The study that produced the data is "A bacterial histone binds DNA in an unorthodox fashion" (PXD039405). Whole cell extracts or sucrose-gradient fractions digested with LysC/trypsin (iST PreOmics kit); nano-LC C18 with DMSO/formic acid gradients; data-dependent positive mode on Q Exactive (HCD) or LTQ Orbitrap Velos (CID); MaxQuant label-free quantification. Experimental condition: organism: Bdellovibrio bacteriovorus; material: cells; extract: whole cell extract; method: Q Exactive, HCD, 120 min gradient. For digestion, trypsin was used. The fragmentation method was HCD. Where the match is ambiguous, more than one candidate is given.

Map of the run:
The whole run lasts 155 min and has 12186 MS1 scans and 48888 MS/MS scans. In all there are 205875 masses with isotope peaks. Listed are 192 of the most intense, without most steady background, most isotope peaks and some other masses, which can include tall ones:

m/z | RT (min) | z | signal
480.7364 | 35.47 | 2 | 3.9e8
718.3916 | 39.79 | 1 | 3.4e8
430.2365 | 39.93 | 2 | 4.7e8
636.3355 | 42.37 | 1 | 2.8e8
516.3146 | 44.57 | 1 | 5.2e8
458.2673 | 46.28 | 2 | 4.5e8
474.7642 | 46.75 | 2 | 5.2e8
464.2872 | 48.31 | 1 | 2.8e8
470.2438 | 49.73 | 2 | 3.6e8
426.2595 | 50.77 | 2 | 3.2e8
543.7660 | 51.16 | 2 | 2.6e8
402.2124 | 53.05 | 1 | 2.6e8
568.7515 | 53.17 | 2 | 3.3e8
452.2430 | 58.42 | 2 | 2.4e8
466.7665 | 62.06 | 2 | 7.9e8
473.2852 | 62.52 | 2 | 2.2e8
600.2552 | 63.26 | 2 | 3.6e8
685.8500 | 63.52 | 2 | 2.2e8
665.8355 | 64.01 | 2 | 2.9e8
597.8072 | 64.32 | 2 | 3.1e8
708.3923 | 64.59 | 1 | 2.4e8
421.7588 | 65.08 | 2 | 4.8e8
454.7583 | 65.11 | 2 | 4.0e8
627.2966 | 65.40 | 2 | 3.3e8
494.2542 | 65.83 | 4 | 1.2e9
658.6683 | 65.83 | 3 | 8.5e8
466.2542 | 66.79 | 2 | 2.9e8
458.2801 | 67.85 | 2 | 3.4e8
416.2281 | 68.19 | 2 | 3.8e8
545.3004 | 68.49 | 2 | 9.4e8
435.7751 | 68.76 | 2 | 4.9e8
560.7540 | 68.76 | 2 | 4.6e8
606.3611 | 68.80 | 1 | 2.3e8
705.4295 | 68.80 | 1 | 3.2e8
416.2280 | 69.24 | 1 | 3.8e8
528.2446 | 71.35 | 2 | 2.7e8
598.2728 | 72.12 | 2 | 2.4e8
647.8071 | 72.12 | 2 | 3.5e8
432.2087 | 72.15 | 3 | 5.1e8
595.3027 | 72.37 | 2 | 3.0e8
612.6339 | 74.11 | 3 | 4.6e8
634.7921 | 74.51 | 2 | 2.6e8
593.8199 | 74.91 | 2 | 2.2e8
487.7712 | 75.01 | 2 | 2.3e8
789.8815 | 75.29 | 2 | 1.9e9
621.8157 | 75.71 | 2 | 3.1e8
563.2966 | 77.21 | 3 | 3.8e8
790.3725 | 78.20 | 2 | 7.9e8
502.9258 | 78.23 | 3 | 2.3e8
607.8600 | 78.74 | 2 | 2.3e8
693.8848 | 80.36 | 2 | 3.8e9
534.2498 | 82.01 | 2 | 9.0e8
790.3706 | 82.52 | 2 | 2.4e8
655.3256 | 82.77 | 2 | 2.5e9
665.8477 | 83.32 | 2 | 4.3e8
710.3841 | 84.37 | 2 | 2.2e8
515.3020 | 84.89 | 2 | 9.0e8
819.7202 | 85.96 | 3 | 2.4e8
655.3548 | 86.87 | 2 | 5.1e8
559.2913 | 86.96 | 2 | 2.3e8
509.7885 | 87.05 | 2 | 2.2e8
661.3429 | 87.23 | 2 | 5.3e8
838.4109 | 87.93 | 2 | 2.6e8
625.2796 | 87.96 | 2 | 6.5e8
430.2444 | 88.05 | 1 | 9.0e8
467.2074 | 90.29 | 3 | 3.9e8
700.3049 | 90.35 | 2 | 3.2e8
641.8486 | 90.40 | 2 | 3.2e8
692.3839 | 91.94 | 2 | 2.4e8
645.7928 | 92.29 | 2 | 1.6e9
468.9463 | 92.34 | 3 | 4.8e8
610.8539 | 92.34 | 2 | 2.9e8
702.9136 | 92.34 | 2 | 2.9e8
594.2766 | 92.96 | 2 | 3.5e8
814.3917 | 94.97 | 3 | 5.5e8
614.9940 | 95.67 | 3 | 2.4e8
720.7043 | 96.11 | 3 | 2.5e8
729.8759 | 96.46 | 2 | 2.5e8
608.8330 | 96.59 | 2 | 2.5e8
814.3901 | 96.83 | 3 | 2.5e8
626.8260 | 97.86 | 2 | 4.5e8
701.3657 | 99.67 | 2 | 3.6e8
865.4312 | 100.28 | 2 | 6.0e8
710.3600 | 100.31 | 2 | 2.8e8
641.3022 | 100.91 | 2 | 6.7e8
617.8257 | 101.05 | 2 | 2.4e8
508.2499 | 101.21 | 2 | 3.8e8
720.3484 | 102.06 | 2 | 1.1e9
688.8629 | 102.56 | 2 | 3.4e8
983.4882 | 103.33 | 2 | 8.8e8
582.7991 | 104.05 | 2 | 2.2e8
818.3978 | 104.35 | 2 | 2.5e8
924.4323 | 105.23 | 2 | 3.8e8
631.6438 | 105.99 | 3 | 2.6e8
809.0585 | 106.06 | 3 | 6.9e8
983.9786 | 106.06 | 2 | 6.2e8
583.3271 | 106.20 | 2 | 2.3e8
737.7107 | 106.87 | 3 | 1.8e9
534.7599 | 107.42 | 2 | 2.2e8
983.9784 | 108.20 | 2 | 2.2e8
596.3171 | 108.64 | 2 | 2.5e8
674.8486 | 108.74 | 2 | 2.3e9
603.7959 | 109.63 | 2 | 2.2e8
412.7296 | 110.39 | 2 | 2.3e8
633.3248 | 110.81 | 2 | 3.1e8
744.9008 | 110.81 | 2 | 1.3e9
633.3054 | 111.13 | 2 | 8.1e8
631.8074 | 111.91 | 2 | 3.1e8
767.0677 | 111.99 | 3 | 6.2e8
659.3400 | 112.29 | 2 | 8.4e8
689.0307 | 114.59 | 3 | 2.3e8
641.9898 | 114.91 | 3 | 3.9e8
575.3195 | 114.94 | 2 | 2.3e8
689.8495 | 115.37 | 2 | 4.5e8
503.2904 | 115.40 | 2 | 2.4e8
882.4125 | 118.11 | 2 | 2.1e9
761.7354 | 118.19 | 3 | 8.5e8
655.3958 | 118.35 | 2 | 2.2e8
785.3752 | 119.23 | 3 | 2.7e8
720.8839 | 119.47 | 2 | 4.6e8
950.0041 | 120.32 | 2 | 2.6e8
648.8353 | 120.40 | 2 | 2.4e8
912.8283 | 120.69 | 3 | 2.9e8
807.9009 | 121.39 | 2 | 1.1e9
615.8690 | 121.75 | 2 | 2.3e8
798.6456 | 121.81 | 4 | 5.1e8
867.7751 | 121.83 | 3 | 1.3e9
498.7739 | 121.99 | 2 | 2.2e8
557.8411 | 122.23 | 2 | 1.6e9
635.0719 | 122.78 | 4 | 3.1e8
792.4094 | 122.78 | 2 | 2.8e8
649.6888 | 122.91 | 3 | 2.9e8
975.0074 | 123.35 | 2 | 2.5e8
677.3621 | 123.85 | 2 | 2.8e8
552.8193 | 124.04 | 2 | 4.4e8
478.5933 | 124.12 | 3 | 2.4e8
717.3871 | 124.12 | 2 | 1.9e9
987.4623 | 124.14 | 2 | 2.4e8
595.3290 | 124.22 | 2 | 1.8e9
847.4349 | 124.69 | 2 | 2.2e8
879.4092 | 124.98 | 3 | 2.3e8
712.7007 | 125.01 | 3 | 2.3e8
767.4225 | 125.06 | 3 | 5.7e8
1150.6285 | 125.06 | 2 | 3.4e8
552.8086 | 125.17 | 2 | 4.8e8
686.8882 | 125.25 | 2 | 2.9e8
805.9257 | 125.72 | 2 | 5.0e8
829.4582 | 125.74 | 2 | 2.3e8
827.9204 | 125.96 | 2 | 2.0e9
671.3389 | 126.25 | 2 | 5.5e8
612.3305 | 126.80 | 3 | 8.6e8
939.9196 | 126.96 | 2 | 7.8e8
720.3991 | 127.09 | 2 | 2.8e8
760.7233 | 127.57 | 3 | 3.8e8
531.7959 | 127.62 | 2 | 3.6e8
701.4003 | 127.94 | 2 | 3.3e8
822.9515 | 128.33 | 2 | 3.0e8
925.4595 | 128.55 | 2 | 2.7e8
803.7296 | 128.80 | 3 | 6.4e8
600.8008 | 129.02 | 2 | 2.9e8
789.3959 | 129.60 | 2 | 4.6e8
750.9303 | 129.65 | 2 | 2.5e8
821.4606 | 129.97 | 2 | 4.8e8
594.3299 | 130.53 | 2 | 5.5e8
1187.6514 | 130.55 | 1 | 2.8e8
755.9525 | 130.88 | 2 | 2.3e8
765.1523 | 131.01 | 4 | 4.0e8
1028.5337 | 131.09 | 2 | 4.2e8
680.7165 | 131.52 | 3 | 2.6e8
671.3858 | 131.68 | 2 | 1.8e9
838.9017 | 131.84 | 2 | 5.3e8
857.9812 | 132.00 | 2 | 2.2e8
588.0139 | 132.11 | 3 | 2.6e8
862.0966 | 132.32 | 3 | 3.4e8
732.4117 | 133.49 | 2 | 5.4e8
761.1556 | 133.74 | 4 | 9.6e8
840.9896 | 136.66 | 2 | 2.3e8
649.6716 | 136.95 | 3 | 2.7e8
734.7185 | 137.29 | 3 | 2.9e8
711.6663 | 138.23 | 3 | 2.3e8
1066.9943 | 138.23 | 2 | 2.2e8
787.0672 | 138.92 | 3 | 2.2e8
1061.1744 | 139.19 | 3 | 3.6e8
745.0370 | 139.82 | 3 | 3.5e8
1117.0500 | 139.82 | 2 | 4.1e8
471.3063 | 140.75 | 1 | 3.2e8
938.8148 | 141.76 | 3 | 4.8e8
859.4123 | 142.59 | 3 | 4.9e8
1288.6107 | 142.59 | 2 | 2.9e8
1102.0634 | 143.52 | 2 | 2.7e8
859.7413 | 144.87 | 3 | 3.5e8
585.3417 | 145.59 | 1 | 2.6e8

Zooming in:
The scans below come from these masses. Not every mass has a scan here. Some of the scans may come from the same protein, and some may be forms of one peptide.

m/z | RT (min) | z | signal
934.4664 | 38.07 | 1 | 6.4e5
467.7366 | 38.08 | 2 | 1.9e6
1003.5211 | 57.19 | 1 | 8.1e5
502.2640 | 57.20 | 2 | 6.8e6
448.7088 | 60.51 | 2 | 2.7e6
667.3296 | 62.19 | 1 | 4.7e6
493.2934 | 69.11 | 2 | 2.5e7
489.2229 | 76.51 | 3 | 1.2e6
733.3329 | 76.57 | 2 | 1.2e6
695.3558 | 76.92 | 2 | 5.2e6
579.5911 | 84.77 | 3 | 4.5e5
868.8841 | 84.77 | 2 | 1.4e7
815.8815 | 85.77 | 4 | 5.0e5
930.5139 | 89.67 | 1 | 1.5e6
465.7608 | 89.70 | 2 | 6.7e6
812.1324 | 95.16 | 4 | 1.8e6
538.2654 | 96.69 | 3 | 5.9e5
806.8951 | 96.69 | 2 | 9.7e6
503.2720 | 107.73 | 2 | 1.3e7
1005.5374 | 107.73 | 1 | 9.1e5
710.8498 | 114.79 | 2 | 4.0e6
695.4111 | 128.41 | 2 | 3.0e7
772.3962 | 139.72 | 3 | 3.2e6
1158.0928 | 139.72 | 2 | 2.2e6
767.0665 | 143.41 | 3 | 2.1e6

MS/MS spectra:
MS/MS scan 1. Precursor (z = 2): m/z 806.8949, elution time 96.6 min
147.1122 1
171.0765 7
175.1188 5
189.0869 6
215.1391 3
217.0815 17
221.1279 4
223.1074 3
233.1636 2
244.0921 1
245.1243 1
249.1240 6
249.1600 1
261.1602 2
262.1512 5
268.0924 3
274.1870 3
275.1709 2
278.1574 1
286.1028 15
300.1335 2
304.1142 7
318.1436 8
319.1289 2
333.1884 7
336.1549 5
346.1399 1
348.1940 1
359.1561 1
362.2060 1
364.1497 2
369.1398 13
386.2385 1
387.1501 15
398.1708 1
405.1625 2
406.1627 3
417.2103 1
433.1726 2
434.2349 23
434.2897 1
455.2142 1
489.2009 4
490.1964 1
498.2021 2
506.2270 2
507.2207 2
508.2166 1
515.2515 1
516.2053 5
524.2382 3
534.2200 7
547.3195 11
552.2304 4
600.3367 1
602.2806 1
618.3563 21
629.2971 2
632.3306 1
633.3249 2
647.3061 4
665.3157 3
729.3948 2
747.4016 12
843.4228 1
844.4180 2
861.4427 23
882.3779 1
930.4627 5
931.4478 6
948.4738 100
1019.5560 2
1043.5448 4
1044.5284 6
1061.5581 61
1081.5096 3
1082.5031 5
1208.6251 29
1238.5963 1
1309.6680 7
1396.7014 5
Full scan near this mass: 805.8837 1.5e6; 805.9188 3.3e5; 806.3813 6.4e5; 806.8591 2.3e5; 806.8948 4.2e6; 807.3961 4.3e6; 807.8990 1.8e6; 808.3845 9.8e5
Best match: TDSTFLSNEAITASR
Match confidence: 99%
Source protein: DNA topoisomerase 1 (topA, Q6MP96)
Ions assigned: 948.47 y9, 1061.56 y10, 1208.63 y11, 861.44 y8, 434.23 y4, 618.36 y6, 217.08 b2, 387.15 b4-H2O, 286.10 b3-H2O, 747.40 y7, 547.32 y5, 318.14 int(STF-H2O), 1309.67 y12, 534.22 b5-H2O, 333.19 y3, 304.11 b3, 249.12 int(TF), 931.45 y9-NH3, 1044.53 y10-NH3, 189.09 a2, 1396.70 y13, 262.15 y2, 930.46 y9-H2O, 336.15 int(STF), 175.12 y1, 647.31 b6-H2O, 552.23 b5, 221.13 int(TF-CO), 1043.54 y10-H2O, 524.24 a5, 665.32 b6, 215.14 int(IT), 405.16 b4, 261.16 int(FL), 233.16 int(FL-CO), 844.42 y8-NH3, 729.39 y7-H2O, 245.12 y2-NH3, 348.19 int(FLS), 417.21 y4-NH3, 362.21 int(TFL), 244.09 int(NE)

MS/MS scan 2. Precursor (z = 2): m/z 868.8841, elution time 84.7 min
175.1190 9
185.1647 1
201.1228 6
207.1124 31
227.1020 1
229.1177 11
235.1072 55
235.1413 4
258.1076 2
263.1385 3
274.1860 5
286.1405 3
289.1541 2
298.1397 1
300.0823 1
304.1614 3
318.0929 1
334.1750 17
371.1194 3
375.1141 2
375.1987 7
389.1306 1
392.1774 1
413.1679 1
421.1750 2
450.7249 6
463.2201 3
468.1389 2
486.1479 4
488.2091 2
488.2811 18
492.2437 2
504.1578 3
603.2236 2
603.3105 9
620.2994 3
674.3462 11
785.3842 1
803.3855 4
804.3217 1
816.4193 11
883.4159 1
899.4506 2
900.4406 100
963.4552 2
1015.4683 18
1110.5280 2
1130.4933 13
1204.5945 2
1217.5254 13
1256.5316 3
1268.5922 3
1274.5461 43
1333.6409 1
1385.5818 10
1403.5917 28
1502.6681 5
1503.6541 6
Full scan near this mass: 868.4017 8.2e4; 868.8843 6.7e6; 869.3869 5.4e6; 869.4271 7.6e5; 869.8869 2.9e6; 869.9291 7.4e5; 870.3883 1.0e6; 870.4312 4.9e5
Best match: AYVEGSDDPEADLAER
Match confidence: 99%
Source protein: DNA topoisomerase 1 (topA, Q6MP96)
Ions assigned: 900.44 y8, 235.11 b2, 1274.55 y12, 207.11 a2, 1403.59 y13, 488.28 y4, 1015.47 y9, 334.18 b3, 1217.53 y11, 1130.49 y10, 229.12 int(VE), 674.35 y6, 1385.58 y13-H2O, 175.12 y1, 603.31 y5, 375.20 y3, 450.72 y8++, 201.12 int(VE-CO), 1502.67 y14, 803.39 y7, 304.16 y2, 463.22 b4, 1256.53 y12-H2O, 286.14 int(VEG), 263.14 int(YV), 375.11 int(GSDD), 413.17 int(DPEA), 389.13 int(EGSD), 298.14 int(PEA), 785.38 y7-H2O, 300.08 int(SDD-H2O), 883.42 y8-NH3, 227.10 int(PE), 318.09 int(SDD)
Probably mixed in: VLQEGTFM[Oxidation]PVGATESR, 2+, precursor 869.43. Ions: 492.24 y4, 620.30 y6, 816.42 y8, 963.46 y9, 1110.53 y10, 1268.59 y12

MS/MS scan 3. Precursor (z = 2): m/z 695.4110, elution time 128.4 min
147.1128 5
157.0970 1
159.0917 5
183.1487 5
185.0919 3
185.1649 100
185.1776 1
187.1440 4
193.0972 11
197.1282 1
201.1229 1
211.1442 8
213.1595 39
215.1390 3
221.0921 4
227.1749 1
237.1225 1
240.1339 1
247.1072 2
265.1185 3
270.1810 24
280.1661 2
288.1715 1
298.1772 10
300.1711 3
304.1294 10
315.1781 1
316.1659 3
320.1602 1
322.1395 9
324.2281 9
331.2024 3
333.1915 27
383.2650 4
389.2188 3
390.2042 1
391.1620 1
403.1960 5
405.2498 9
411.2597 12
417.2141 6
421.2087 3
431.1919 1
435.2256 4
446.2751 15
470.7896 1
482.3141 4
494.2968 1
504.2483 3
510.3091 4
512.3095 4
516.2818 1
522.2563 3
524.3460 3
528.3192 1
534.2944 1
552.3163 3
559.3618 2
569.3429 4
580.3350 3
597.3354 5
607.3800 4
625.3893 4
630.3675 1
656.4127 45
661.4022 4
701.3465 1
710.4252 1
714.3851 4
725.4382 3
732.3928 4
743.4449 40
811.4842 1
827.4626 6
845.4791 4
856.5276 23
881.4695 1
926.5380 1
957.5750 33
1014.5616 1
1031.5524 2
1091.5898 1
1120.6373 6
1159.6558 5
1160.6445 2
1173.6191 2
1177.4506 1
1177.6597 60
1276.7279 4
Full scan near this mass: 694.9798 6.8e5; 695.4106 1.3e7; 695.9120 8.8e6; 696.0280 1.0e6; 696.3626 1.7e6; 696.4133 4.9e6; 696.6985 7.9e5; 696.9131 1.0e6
Best match: LVGYTISPLLWK
Match confidence: 99%
Source protein: DNA topoisomerase 1 (topA, Q6MP96)
Ions assigned: 185.16 a2, 1177.66 y10, 656.41 y5, 743.44 y6, 213.16 b2, 957.58 y8, 333.19 y2, 270.18 b3, 856.53 y7, 446.28 y3, 411.26 int(ISPL), 193.10 int(GY-CO), 298.18 int(ISP), 304.13 int(GYT-H2O), 322.14 int(GYT), 324.23 int(PLL), 211.14 int(PL), 1120.64 y9, 147.11 y1, 159.09 immonium W, 1159.66 y10-H2O, 183.15 int(PL-CO), 510.31 int(PLLW), 221.09 int(GY), 1276.73 y11, 187.14 int(TI-CO), 435.23 int(GYTI), 215.14 int(TI), 185.09 int(SP), 725.44 y6-H2O, 300.17 int(LW), 316.17 y2-NH3, 421.21 int(VGYT), 265.12 int(YT), 247.11 int(YT-H2O), 280.17 int(ISP-H2O), 559.36 y4, 516.28 b5-H2O, 201.12 int(IS), 157.10 int(VG), 926.54 b9-H2O, 227.17 int(LL), 237.12 int(YT-CO), 534.29 b5, 320.16 int(VGY), 197.13 int(TI-H2O)

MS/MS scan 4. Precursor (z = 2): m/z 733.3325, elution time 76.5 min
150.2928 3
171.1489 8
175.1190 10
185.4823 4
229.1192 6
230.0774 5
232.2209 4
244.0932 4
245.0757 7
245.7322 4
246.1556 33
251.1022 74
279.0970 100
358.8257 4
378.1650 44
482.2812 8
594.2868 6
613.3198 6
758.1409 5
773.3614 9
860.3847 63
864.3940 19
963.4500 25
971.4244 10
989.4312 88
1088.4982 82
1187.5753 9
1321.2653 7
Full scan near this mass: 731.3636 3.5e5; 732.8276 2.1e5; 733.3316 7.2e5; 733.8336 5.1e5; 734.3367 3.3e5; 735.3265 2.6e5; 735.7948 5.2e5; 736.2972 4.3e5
Best match: DYVVESC[Carbamidomethyl]MGHIR
Match confidence: 99%
Source protein: DNA topoisomerase 1 (topA, Q6MP96)
Ions assigned: 279.10 b2, 989.43 y8, 1088.50 y9, 251.10 a2, 860.38 y7, 378.17 b3, 971.42 y8-H2O, 175.12 y1, 1187.58 y10, 773.36 y6, 482.28 y4, 613.32 y5, 594.29 y10++, 229.12 int(VE)

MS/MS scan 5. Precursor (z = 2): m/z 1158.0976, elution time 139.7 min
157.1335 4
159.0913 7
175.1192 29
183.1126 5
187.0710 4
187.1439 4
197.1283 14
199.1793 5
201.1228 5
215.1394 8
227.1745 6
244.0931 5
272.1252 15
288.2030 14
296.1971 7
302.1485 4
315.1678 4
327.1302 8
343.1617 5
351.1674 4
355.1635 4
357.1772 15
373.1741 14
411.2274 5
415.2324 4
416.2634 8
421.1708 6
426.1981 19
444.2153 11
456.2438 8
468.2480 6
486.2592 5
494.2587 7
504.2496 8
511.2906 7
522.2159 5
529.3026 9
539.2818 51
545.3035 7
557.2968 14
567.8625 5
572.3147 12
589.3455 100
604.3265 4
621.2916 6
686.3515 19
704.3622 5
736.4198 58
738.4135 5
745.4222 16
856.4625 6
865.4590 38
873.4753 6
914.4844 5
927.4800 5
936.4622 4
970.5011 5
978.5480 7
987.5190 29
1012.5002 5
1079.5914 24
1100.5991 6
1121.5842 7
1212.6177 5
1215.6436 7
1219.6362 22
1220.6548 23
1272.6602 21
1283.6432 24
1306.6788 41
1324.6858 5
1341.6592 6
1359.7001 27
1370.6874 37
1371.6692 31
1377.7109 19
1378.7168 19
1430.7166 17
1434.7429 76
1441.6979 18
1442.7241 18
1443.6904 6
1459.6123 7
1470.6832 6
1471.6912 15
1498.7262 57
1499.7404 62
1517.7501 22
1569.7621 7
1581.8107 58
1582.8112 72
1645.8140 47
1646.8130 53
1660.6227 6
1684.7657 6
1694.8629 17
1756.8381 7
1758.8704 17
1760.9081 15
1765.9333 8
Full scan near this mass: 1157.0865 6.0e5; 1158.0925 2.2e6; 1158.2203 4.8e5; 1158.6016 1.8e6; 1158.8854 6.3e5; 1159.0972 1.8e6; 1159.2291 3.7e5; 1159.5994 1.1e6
Best match: ITVGDALFGASGM[Oxidation]TIEFPGFLR
Match confidence: 90%
Source protein: DNA topoisomerase 1 (topA, Q6MP96)
Ions assigned: 589.35 y5, 1434.74 y14-CH4SO, 1582.81 y15-CH4SO 13C, 1499.74 y14 13C, 736.42 y6, 1581.81 y15-CH4SO, 1498.73 y14, 1646.81 y15 13C, 539.28 b6-H2O, 1645.81 y15, 1306.68 y12-CH4SO, 865.46 y7, 1370.69 y12, 175.12 y1, 1283.64 y11, 1079.59 y9, 1378.72 y13-CH4SO 13C, 1377.71 y13-CH4SO, 1441.70 y13, 1758.87 y16, 357.18 int(GDAL), 272.13 int(VGD), 557.30 b6, 288.20 y2, 197.13 b2-H2O, 373.17 int(TVGD), 572.31 y5-NH3, 529.30 a6, 215.14 b2, 1765.93 y17-CH4SO, 978.55 y8, 296.20 b3-H2O, 468.25 b5-H2O, 856.46 b9-H2O, 486.26 b5, 927.48 b10-H2O, 343.16 int(VGDA), 244.09 int(GDA), 415.23 int(PGFL), 187.14 a2, 302.15 int(FPG)

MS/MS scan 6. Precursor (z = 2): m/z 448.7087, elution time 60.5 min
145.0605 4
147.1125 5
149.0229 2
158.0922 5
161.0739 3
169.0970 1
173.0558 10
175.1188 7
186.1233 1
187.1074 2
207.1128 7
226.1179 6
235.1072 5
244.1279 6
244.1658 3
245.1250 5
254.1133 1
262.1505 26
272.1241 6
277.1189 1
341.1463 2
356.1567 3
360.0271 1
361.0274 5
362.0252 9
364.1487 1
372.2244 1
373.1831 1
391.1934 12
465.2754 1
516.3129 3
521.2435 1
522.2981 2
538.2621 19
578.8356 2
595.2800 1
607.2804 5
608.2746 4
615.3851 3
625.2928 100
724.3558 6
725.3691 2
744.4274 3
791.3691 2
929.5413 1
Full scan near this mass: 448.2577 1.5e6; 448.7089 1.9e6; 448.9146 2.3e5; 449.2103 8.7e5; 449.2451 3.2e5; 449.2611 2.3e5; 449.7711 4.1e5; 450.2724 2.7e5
Best match: DGVSFESR
Match confidence: 99%
Source protein: DNA topoisomerase 1 (topA, Q6MP96)
Ions assigned: 625.29 y5, 262.15 y2, 538.26 y4, 391.19 y3, 173.06 b2, 207.11 int(SF-CO), 175.12 y1, 724.36 y6, 244.13 a3, 272.12 b3, 235.11 int(SF), 607.28 y5-H2O, 245.13 y2-NH3, 158.09 y1-NH3, 145.06 a2, 341.15 b4-H2O, 187.11 int(VS), 277.12 int(FE), 364.15 int(SFE), 169.10 int(VS-H2O), 254.11 b3-H2O, 373.18 y3-H2O

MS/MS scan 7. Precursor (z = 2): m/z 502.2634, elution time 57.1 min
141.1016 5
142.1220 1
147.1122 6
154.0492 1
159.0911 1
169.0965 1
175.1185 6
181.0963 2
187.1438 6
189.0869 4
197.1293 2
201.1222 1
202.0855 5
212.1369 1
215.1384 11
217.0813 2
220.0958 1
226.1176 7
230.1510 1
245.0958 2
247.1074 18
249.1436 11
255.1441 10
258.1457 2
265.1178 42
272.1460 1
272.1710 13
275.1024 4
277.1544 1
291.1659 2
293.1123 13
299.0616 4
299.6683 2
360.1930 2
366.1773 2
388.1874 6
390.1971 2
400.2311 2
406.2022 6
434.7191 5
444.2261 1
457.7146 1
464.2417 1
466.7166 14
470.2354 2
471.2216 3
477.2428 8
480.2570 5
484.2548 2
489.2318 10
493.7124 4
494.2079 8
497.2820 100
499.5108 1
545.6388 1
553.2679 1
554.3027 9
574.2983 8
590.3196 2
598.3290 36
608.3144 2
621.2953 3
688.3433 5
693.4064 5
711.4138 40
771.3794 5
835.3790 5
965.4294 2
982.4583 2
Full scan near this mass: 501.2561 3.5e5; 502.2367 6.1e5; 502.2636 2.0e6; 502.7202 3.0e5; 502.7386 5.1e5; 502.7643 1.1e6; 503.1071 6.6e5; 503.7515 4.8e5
Best match: EYLTPQPR
Match confidence: 99%
Source protein: DNA topoisomerase 1 (topA, Q6MP96)
Ions assigned: 497.28 y4, 265.12 a2, 711.41 y6, 598.33 y5, 272.17 y2, 293.11 b2, 215.14 int(LT), 249.14 y4++, 255.14 y2-NH3, 489.23 b4-H2O, 226.12 int(PQ), 388.19 b3-H2O, 175.12 y1, 187.14 int(LT-CO), 480.26 y4-NH3, 693.41 y6-H2O, 275.10 b2-H2O, 400.23 y3, 299.67 y5++, 197.13 int(LT-H2O), 277.15 int(YL)

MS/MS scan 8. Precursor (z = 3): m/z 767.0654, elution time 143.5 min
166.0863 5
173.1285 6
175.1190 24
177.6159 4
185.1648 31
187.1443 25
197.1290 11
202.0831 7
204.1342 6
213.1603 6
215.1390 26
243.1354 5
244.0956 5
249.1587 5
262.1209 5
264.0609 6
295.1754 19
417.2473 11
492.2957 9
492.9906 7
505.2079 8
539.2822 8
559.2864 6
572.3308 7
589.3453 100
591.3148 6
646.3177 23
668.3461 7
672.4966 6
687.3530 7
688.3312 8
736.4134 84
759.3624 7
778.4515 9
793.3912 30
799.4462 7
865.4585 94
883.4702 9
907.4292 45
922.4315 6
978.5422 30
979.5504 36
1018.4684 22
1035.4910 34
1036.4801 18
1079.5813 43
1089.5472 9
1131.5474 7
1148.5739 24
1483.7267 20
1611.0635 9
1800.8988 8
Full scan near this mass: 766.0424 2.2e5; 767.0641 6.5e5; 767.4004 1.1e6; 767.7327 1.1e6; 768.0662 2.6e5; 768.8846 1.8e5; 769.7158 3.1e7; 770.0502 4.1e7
Against scan 5, this peptide measures about 16.01 Da lighter. Recurring here: scan 5's b2, y1, y5, y6, y7, y8 and y9.
Best match: ITVGDALFGASGMTIEFPGFLR
Match confidence: 90%
Source protein: DNA topoisomerase 1 (topA, Q6MP96)
Ions assigned: 589.35 y5, 865.46 y7, 736.41 y6, 1079.58 y9, 979.55 y8 13C, 978.54 y8, 215.14 b2, 187.14 a2, 175.12 y1, 295.18 y5++, 197.13 b2-H2O, 1089.55 b12, 492.30 y4, 539.28 b6-H2O, 243.14 int(IE)

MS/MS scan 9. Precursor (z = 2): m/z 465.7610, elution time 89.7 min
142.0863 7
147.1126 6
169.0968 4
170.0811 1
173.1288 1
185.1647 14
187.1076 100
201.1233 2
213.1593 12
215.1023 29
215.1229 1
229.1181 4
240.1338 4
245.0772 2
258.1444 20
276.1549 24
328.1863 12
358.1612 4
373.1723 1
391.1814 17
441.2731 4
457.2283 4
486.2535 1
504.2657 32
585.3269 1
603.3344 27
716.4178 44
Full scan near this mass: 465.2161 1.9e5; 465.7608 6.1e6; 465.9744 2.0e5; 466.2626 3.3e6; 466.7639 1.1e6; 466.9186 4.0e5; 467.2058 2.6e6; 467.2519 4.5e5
Best match: DVLVLDEK
Match confidence: 99%
Source protein: DNA topoisomerase 1 (topA, Q6MP96)
Ions assigned: 187.11 a2, 716.42 y6, 504.27 y4, 215.10 b2, 603.33 y5, 276.15 y2, 258.14 y2-H2O, 391.18 y3, 185.16 int(VL-CO), 213.16 int(VL), 328.19 b3, 147.11 y1, 229.12 int(LD), 358.16 int(LDE), 457.23 int(VLDE), 441.27 int(LVLD), 245.08 int(DE), 201.12 int(LD-CO), 373.17 y3-H2O, 486.25 y4-H2O, 585.33 y5-H2O

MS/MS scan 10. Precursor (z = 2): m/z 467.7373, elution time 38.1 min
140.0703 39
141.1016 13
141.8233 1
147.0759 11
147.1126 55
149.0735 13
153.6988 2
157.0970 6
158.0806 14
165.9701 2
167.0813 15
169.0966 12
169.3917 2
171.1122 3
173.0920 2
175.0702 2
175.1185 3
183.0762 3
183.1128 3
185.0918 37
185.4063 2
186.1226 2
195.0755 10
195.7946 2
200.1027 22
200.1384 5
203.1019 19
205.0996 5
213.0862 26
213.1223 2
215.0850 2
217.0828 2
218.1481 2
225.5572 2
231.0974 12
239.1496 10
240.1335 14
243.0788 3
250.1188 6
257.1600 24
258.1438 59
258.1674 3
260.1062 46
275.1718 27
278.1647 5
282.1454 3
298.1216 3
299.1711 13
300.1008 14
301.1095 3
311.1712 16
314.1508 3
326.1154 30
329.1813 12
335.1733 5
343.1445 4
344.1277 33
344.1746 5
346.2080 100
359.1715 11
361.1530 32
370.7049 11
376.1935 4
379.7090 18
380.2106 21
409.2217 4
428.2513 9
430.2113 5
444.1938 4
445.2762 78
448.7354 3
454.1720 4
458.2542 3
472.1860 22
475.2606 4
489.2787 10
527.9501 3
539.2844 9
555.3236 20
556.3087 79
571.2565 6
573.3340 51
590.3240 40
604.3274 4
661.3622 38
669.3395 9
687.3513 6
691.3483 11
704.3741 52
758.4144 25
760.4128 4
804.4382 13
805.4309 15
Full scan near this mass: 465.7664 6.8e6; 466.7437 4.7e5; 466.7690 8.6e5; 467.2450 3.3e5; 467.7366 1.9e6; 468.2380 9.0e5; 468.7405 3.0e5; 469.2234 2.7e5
Best match: ETMQVAQK
Match confidence: 99%
Source protein: DNA topoisomerase 1 (topA, Q6MP96)
Ions assigned: 346.21 y3, 556.31 y5-NH3, 445.28 y4, 258.14 y2-NH3, 147.11 y1, 704.37 y6, 573.33 y5, 260.11 int(MQ), 344.13 b3-H2O, 361.15 int(TMQ), 275.17 y2, 213.09 b2-H2O, 257.16 y2-H2O, 200.10 int(AQ), 472.19 b4-H2O, 203.10 a2, 299.17 int(QVA), 231.10 b2, 329.18 y3-NH3, 359.17 int(MQV), 428.25 y4-NH3, 571.26 b5-H2O, 687.35 y6-NH3, 344.17 y6-NH3++, 430.21 int(MQVA), 343.14 int(TMQ-H2O), 171.11 int(VA)

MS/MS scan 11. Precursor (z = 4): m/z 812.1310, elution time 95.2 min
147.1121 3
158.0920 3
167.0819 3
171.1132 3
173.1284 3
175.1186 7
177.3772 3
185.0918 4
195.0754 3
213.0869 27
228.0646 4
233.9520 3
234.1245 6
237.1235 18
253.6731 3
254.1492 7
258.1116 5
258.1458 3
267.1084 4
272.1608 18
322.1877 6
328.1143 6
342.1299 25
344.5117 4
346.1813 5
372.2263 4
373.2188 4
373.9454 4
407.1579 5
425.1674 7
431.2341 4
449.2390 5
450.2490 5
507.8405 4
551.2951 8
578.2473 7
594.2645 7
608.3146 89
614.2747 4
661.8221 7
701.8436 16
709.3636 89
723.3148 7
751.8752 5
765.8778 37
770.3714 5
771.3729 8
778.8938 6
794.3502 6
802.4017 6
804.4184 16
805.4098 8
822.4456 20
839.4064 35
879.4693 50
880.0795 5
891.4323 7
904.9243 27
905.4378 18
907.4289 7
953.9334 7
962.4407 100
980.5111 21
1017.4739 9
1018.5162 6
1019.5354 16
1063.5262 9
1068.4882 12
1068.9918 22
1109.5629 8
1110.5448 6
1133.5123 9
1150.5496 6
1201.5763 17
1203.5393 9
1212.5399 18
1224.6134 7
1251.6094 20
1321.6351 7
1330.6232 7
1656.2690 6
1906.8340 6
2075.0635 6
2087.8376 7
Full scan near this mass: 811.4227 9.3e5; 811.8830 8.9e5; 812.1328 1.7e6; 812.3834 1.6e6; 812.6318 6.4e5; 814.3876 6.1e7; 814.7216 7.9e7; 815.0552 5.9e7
Best match: GAQEAHEAIRPAGNQFMDPDETGLTGTQFR isolated at M+1
Match confidence: 99%
Source protein: DNA topoisomerase 1 (topA, Q6MP96)
Ions assigned: 962.44 b18++, 709.36 y6, 608.31 y5, 879.47 y8, 765.88 b15++, 839.41 b16++, 904.92 b17++, 213.09 int(DP), 342.13 int(PDE), 1068.99 b20++ 13C, 980.51 y9, 822.45 y7, 272.16 int(TGL), 701.84 b14++, 1068.49 b20++, 1063.53 b10, 1203.54 b23-NH3++, 805.41 y7-NH3, 551.30 y4, 1109.56 y10, 723.31 b7, 1321.64 y12, 907.43 b9, 175.12 y1, 953.93 b18-NH3++, 594.26 b6, 254.15 int(TGL-H2O), 322.19 y2, 794.35 b8, 1906.83 b18-NH3, 328.11 int(DPD), 450.25 y3, 346.18 y6-H2O++, 267.11 int(HE), 431.23 y8-H2O++, 185.09 int(DP-CO), 158.09 y1-NH3, 171.11 int(GL)

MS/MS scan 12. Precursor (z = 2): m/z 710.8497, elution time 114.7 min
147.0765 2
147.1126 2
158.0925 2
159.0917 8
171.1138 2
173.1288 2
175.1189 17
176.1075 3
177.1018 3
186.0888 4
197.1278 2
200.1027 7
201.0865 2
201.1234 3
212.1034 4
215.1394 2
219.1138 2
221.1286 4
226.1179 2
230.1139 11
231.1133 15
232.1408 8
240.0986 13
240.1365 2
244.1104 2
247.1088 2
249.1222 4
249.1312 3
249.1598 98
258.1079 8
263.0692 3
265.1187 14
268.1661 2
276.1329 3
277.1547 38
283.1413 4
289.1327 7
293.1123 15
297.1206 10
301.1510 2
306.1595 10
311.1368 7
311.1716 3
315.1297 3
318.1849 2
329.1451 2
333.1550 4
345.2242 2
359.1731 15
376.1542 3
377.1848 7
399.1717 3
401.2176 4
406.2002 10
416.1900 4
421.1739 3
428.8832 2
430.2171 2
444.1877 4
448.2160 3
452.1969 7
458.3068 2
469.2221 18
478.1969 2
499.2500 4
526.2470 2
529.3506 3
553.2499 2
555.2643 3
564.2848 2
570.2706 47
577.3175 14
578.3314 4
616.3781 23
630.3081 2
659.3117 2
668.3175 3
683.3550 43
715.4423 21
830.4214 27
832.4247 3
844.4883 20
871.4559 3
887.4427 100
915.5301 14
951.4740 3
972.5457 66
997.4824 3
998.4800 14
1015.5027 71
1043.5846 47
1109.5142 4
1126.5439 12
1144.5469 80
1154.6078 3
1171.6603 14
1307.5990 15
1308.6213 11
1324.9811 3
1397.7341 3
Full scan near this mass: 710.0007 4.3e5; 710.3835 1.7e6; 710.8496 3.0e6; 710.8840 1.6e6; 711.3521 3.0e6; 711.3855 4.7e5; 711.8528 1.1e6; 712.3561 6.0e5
Best match: LYEQGFITYMR
Match confidence: 99%
Source protein: DNA topoisomerase 1 (topA, Q6MP96)
Ions assigned: 887.44 y7, 249.16 a2, 1144.55 y9, 1015.50 y8, 570.27 y4, 683.36 y5, 277.15 b2, 830.42 y6, 469.22 y3, 175.12 y1, 293.11 int(YE), 1307.60 y10, 998.48 y8-NH3, 265.12 int(TY), 240.10 int(EQ-H2O), 1126.54 y9-H2O, 230.11 int(EQ-CO), 297.12 int(EQG-H2O), 406.20 b3, 306.16 y2, 258.11 int(EQ), 452.20 y3-NH3, 289.13 y2-NH3, 499.25 y8-H2O++, 333.16 int(QGF), 186.09 int(QG), 421.17 int(YEQ), 315.13 int(EQG), 215.14 int(IT), 478.20 int(YEQG), 247.11 int(TY-H2O), 158.09 y1-NH3, 197.13 int(IT-H2O)
Probably mixed in: FTQAGAEVSALLGR, 2+, precursor 710.38. Ions: 232.14 y2, 249.12 b2, 345.22 y3, 377.18 b3, 448.22 b4, 458.31 y4, 616.38 y6, 715.44 y7, 844.49 y8, 915.53 y9, 972.55 y10, 1043.58 y11

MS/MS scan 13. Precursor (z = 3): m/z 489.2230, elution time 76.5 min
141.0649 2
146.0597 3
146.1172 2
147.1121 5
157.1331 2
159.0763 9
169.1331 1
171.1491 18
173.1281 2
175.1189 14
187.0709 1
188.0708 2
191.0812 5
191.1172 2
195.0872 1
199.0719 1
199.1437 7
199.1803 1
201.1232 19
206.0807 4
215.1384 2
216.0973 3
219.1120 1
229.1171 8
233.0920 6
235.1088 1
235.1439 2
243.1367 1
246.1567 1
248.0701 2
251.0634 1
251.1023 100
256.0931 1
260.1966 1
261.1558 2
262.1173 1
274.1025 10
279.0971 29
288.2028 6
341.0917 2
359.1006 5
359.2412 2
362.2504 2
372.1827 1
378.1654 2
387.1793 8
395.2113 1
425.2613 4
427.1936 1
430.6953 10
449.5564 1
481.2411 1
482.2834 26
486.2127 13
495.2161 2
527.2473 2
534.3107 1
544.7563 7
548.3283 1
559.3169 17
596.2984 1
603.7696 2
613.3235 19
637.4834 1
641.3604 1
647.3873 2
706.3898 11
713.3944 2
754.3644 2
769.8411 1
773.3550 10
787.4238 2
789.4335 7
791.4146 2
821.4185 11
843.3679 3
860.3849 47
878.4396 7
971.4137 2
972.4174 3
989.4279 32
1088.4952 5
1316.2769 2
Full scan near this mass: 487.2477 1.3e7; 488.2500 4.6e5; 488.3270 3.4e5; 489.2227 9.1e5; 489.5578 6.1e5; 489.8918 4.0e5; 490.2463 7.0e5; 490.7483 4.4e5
Same neutral mass as scan 4, in a different charge state and at about the same time. Recurring here: scan 4's b3, y1, y4, y5, y6, y7, y8 and y9.
Best match: DYVVESC[Carbamidomethyl]MGHIR
Match confidence: 99%
Source protein: DNA topoisomerase 1 (topA, Q6MP96)
Ions assigned: 251.10 a2, 860.38 y7, 989.43 y8, 279.10 b2, 482.28 y4, 613.32 y5, 201.12 int(VE-CO), 171.15 int(VV-CO), 175.12 y1, 486.21 y8-H2O++, 430.70 y7++, 773.36 y6, 229.12 int(VE), 387.18 y6++, 199.14 int(VV), 544.76 y9++, 288.20 y2, 1088.50 y9, 425.26 y3, 495.22 y8++, 248.07 int(SC[Carbamidomethyl]), 378.17 b3, 971.41 y8-H2O, 596.30 y5-NH3, 195.09 int(GH)

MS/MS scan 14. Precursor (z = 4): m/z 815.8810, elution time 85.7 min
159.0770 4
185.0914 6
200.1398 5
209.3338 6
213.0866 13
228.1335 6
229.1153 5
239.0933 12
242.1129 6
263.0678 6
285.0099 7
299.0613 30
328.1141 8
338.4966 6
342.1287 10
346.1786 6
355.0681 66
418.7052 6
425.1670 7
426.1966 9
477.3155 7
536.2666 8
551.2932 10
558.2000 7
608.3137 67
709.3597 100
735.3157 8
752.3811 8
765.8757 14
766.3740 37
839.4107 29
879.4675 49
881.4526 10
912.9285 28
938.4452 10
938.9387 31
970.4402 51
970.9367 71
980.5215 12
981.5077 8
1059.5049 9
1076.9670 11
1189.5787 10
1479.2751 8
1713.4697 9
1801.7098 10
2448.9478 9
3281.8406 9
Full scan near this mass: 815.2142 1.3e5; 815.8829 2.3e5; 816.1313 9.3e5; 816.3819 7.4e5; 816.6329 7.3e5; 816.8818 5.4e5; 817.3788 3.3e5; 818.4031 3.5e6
Best match: GAQEAHEAIRPAGNQFM[Oxidation]DPDETGLTGTQFR
Match confidence: 90%
Source protein: DNA topoisomerase 1 (topA, Q6MP96)
Ions assigned: 709.36 y6, 970.94 b18++ 13C, 608.31 y5, 970.44 b18++, 879.47 y8, 839.41 b16++, 912.93 b17++, 765.88 b15++, 213.09 int(DP), 980.52 y9, 551.29 y4, 342.13 int(PDE), 328.11 int(DPD), 346.18 y6-H2O++, 185.09 int(DP-CO), 263.07 int(M[Oxidation]D), 159.08 int(TG)

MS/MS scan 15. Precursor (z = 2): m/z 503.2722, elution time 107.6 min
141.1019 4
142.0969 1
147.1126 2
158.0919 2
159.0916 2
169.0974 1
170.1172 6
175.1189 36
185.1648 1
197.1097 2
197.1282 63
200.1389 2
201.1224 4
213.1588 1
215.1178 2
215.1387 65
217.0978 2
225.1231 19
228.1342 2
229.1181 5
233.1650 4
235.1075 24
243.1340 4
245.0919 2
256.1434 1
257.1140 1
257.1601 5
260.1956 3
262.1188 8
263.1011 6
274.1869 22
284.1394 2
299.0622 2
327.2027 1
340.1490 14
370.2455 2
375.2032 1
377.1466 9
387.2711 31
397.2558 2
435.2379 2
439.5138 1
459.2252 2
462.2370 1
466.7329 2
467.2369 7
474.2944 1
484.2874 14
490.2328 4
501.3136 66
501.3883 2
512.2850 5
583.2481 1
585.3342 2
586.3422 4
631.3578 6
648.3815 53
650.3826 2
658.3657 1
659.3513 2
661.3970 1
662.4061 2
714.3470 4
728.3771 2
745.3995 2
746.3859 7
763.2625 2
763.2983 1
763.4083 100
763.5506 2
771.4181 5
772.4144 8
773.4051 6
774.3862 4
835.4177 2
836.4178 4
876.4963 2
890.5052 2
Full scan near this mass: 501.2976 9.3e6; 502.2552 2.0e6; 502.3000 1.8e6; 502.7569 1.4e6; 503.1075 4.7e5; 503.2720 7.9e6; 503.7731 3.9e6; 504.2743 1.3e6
Best match: EIDFNLVR
Match confidence: 99%
Source protein: DNA topoisomerase 1 (topA, Q6MP96)
Ions assigned: 763.41 y6, 501.31 y4, 215.14 a2, 648.38 y5, 175.12 y1, 387.27 y3, 235.11 int(DF-CO), 274.19 y2, 225.12 b2-H2O, 340.15 b3-H2O, 484.29 y4-NH3, 377.15 int(DFN), 262.12 int(FN), 746.39 y6-NH3, 263.10 int(DF), 631.36 y5-NH3, 229.12 int(ID), 257.16 y2-NH3, 201.12 int(ID-CO), 243.13 b2, 490.23 int(IDFN), 714.35 b6-H2O, 158.09 y1-NH3, 228.13 int(NL), 200.14 int(NL-CO), 745.40 y6-H2O, 876.50 y7, 370.25 y3-NH3, 327.20 int(NLV), 375.20 int(FNL), 213.16 int(LV), 185.16 int(LV-CO)

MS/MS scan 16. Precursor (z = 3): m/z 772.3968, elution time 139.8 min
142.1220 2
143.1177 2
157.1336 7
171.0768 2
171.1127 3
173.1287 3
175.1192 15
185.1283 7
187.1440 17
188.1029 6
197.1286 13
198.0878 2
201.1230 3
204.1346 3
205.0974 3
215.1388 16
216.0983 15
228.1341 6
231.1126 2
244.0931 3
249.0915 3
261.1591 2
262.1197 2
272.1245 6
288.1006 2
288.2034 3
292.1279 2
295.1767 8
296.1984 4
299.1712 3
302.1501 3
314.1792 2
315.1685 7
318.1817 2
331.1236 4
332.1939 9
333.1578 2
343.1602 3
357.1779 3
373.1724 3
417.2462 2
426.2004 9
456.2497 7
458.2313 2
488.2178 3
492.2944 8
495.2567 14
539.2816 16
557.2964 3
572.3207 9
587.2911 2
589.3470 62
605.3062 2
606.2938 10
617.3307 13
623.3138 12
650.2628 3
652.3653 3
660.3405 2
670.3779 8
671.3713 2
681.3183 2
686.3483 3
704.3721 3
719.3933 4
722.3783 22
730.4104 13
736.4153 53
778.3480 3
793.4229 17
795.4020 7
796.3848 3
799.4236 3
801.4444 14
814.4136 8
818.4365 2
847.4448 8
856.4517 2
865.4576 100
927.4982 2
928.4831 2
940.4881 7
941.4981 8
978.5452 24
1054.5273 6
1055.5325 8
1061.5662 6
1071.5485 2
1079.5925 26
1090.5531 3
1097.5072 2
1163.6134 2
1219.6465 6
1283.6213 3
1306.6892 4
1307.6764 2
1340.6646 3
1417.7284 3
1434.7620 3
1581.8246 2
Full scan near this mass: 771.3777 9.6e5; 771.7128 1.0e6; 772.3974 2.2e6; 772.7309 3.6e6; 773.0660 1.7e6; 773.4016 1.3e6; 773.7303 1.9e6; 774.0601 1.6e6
Same neutral mass as scan 5, at another charge and at about the same time. Shared peaks include that scan's b6, y1, y2, y5, y6, y7, y8 and y9.
Best match: ITVGDALFGASGM[Oxidation]TIEFPGFLR
Match confidence: 99%
Source protein: DNA topoisomerase 1 (topA, Q6MP96)
Ions assigned: 865.46 y7, 589.35 y5, 736.42 y6, 1079.59 y9, 978.55 y8, 187.14 a2, 539.28 b6-H2O, 215.14 b2, 175.12 y1, 216.10 int(GAS), 197.13 b2-H2O, 572.32 y5-NH3, 295.18 y5++, 847.44 y7-H2O, 670.38 b7, 492.29 y4, 185.13 int(AL), 157.13 int(AL-CO), 1219.65 y11-CH4SO, 272.12 int(VGD), 296.20 b3-H2O, 1306.69 y12-CH4SO, 719.39 y6-NH3, 244.09 int(GDA), 557.30 b6, 357.18 int(GDAL), 201.12 int(TV), 652.37 b7-H2O, 302.15 int(FPG), 205.10 int(FG), 343.16 int(VGDA), 288.20 y2, 173.13 int(TV-CO), 249.09 int(M[Oxidation]T), 373.17 int(TVGD), 605.31 y10-NH3++, 198.09 int(GAS-H2O), 318.18 int(LFG), 1071.55 b12-H2O, 261.16 int(LF), 856.45 b9-H2O, 927.50 b10-H2O

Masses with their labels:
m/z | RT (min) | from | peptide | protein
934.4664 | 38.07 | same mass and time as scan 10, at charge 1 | ETMQVAQK | topA
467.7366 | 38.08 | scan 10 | ETMQVAQK | topA
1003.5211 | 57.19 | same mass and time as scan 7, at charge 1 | EYLTPQPR | topA
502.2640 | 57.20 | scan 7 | EYLTPQPR | topA
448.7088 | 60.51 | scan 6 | DGVSFESR | topA
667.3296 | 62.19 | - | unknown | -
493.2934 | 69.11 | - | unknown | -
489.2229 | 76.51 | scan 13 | DYVVESC[Carbamidomethyl]MGHIR | topA
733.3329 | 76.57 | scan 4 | DYVVESC[Carbamidomethyl]MGHIR | topA
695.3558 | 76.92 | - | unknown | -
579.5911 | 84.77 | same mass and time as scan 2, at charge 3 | AYVEGSDDPEADLAER | topA
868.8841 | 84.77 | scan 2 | AYVEGSDDPEADLAER | topA
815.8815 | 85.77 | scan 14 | GAQEAHEAIRPAGNQFM[Oxidation]DPDETGLTGTQFR | topA
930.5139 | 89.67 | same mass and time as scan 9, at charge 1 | DVLVLDEK | topA
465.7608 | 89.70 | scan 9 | DVLVLDEK | topA
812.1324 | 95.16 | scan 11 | GAQEAHEAIRPAGNQFMDPDETGLTGTQFR isolated at M+1 | topA
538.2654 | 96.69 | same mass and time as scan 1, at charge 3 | TDSTFLSNEAITASR | topA
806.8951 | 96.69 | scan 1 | TDSTFLSNEAITASR | topA
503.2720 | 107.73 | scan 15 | EIDFNLVR | topA
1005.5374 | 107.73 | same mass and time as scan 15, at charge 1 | EIDFNLVR | topA
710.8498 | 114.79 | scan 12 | LYEQGFITYMR | topA
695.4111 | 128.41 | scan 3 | LVGYTISPLLWK | topA
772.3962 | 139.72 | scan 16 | ITVGDALFGASGM[Oxidation]TIEFPGFLR | topA
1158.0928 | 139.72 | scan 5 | ITVGDALFGASGM[Oxidation]TIEFPGFLR | topA
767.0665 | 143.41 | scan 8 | ITVGDALFGASGMTIEFPGFLR | topA

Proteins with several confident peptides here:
- Scans 1, 2, 3, 4, 5, 6, 7, 8, 9, 10, 11, 12, 13, 14, 15 and 16: 12 peptides of DNA topoisomerase 1 (topA, Q6MP96). These scans cover residues 32-43, 148-155, 166-177, 221-228, 255-262, 313-346, 356-363, 372-401 and 427-464 of its 909 residues.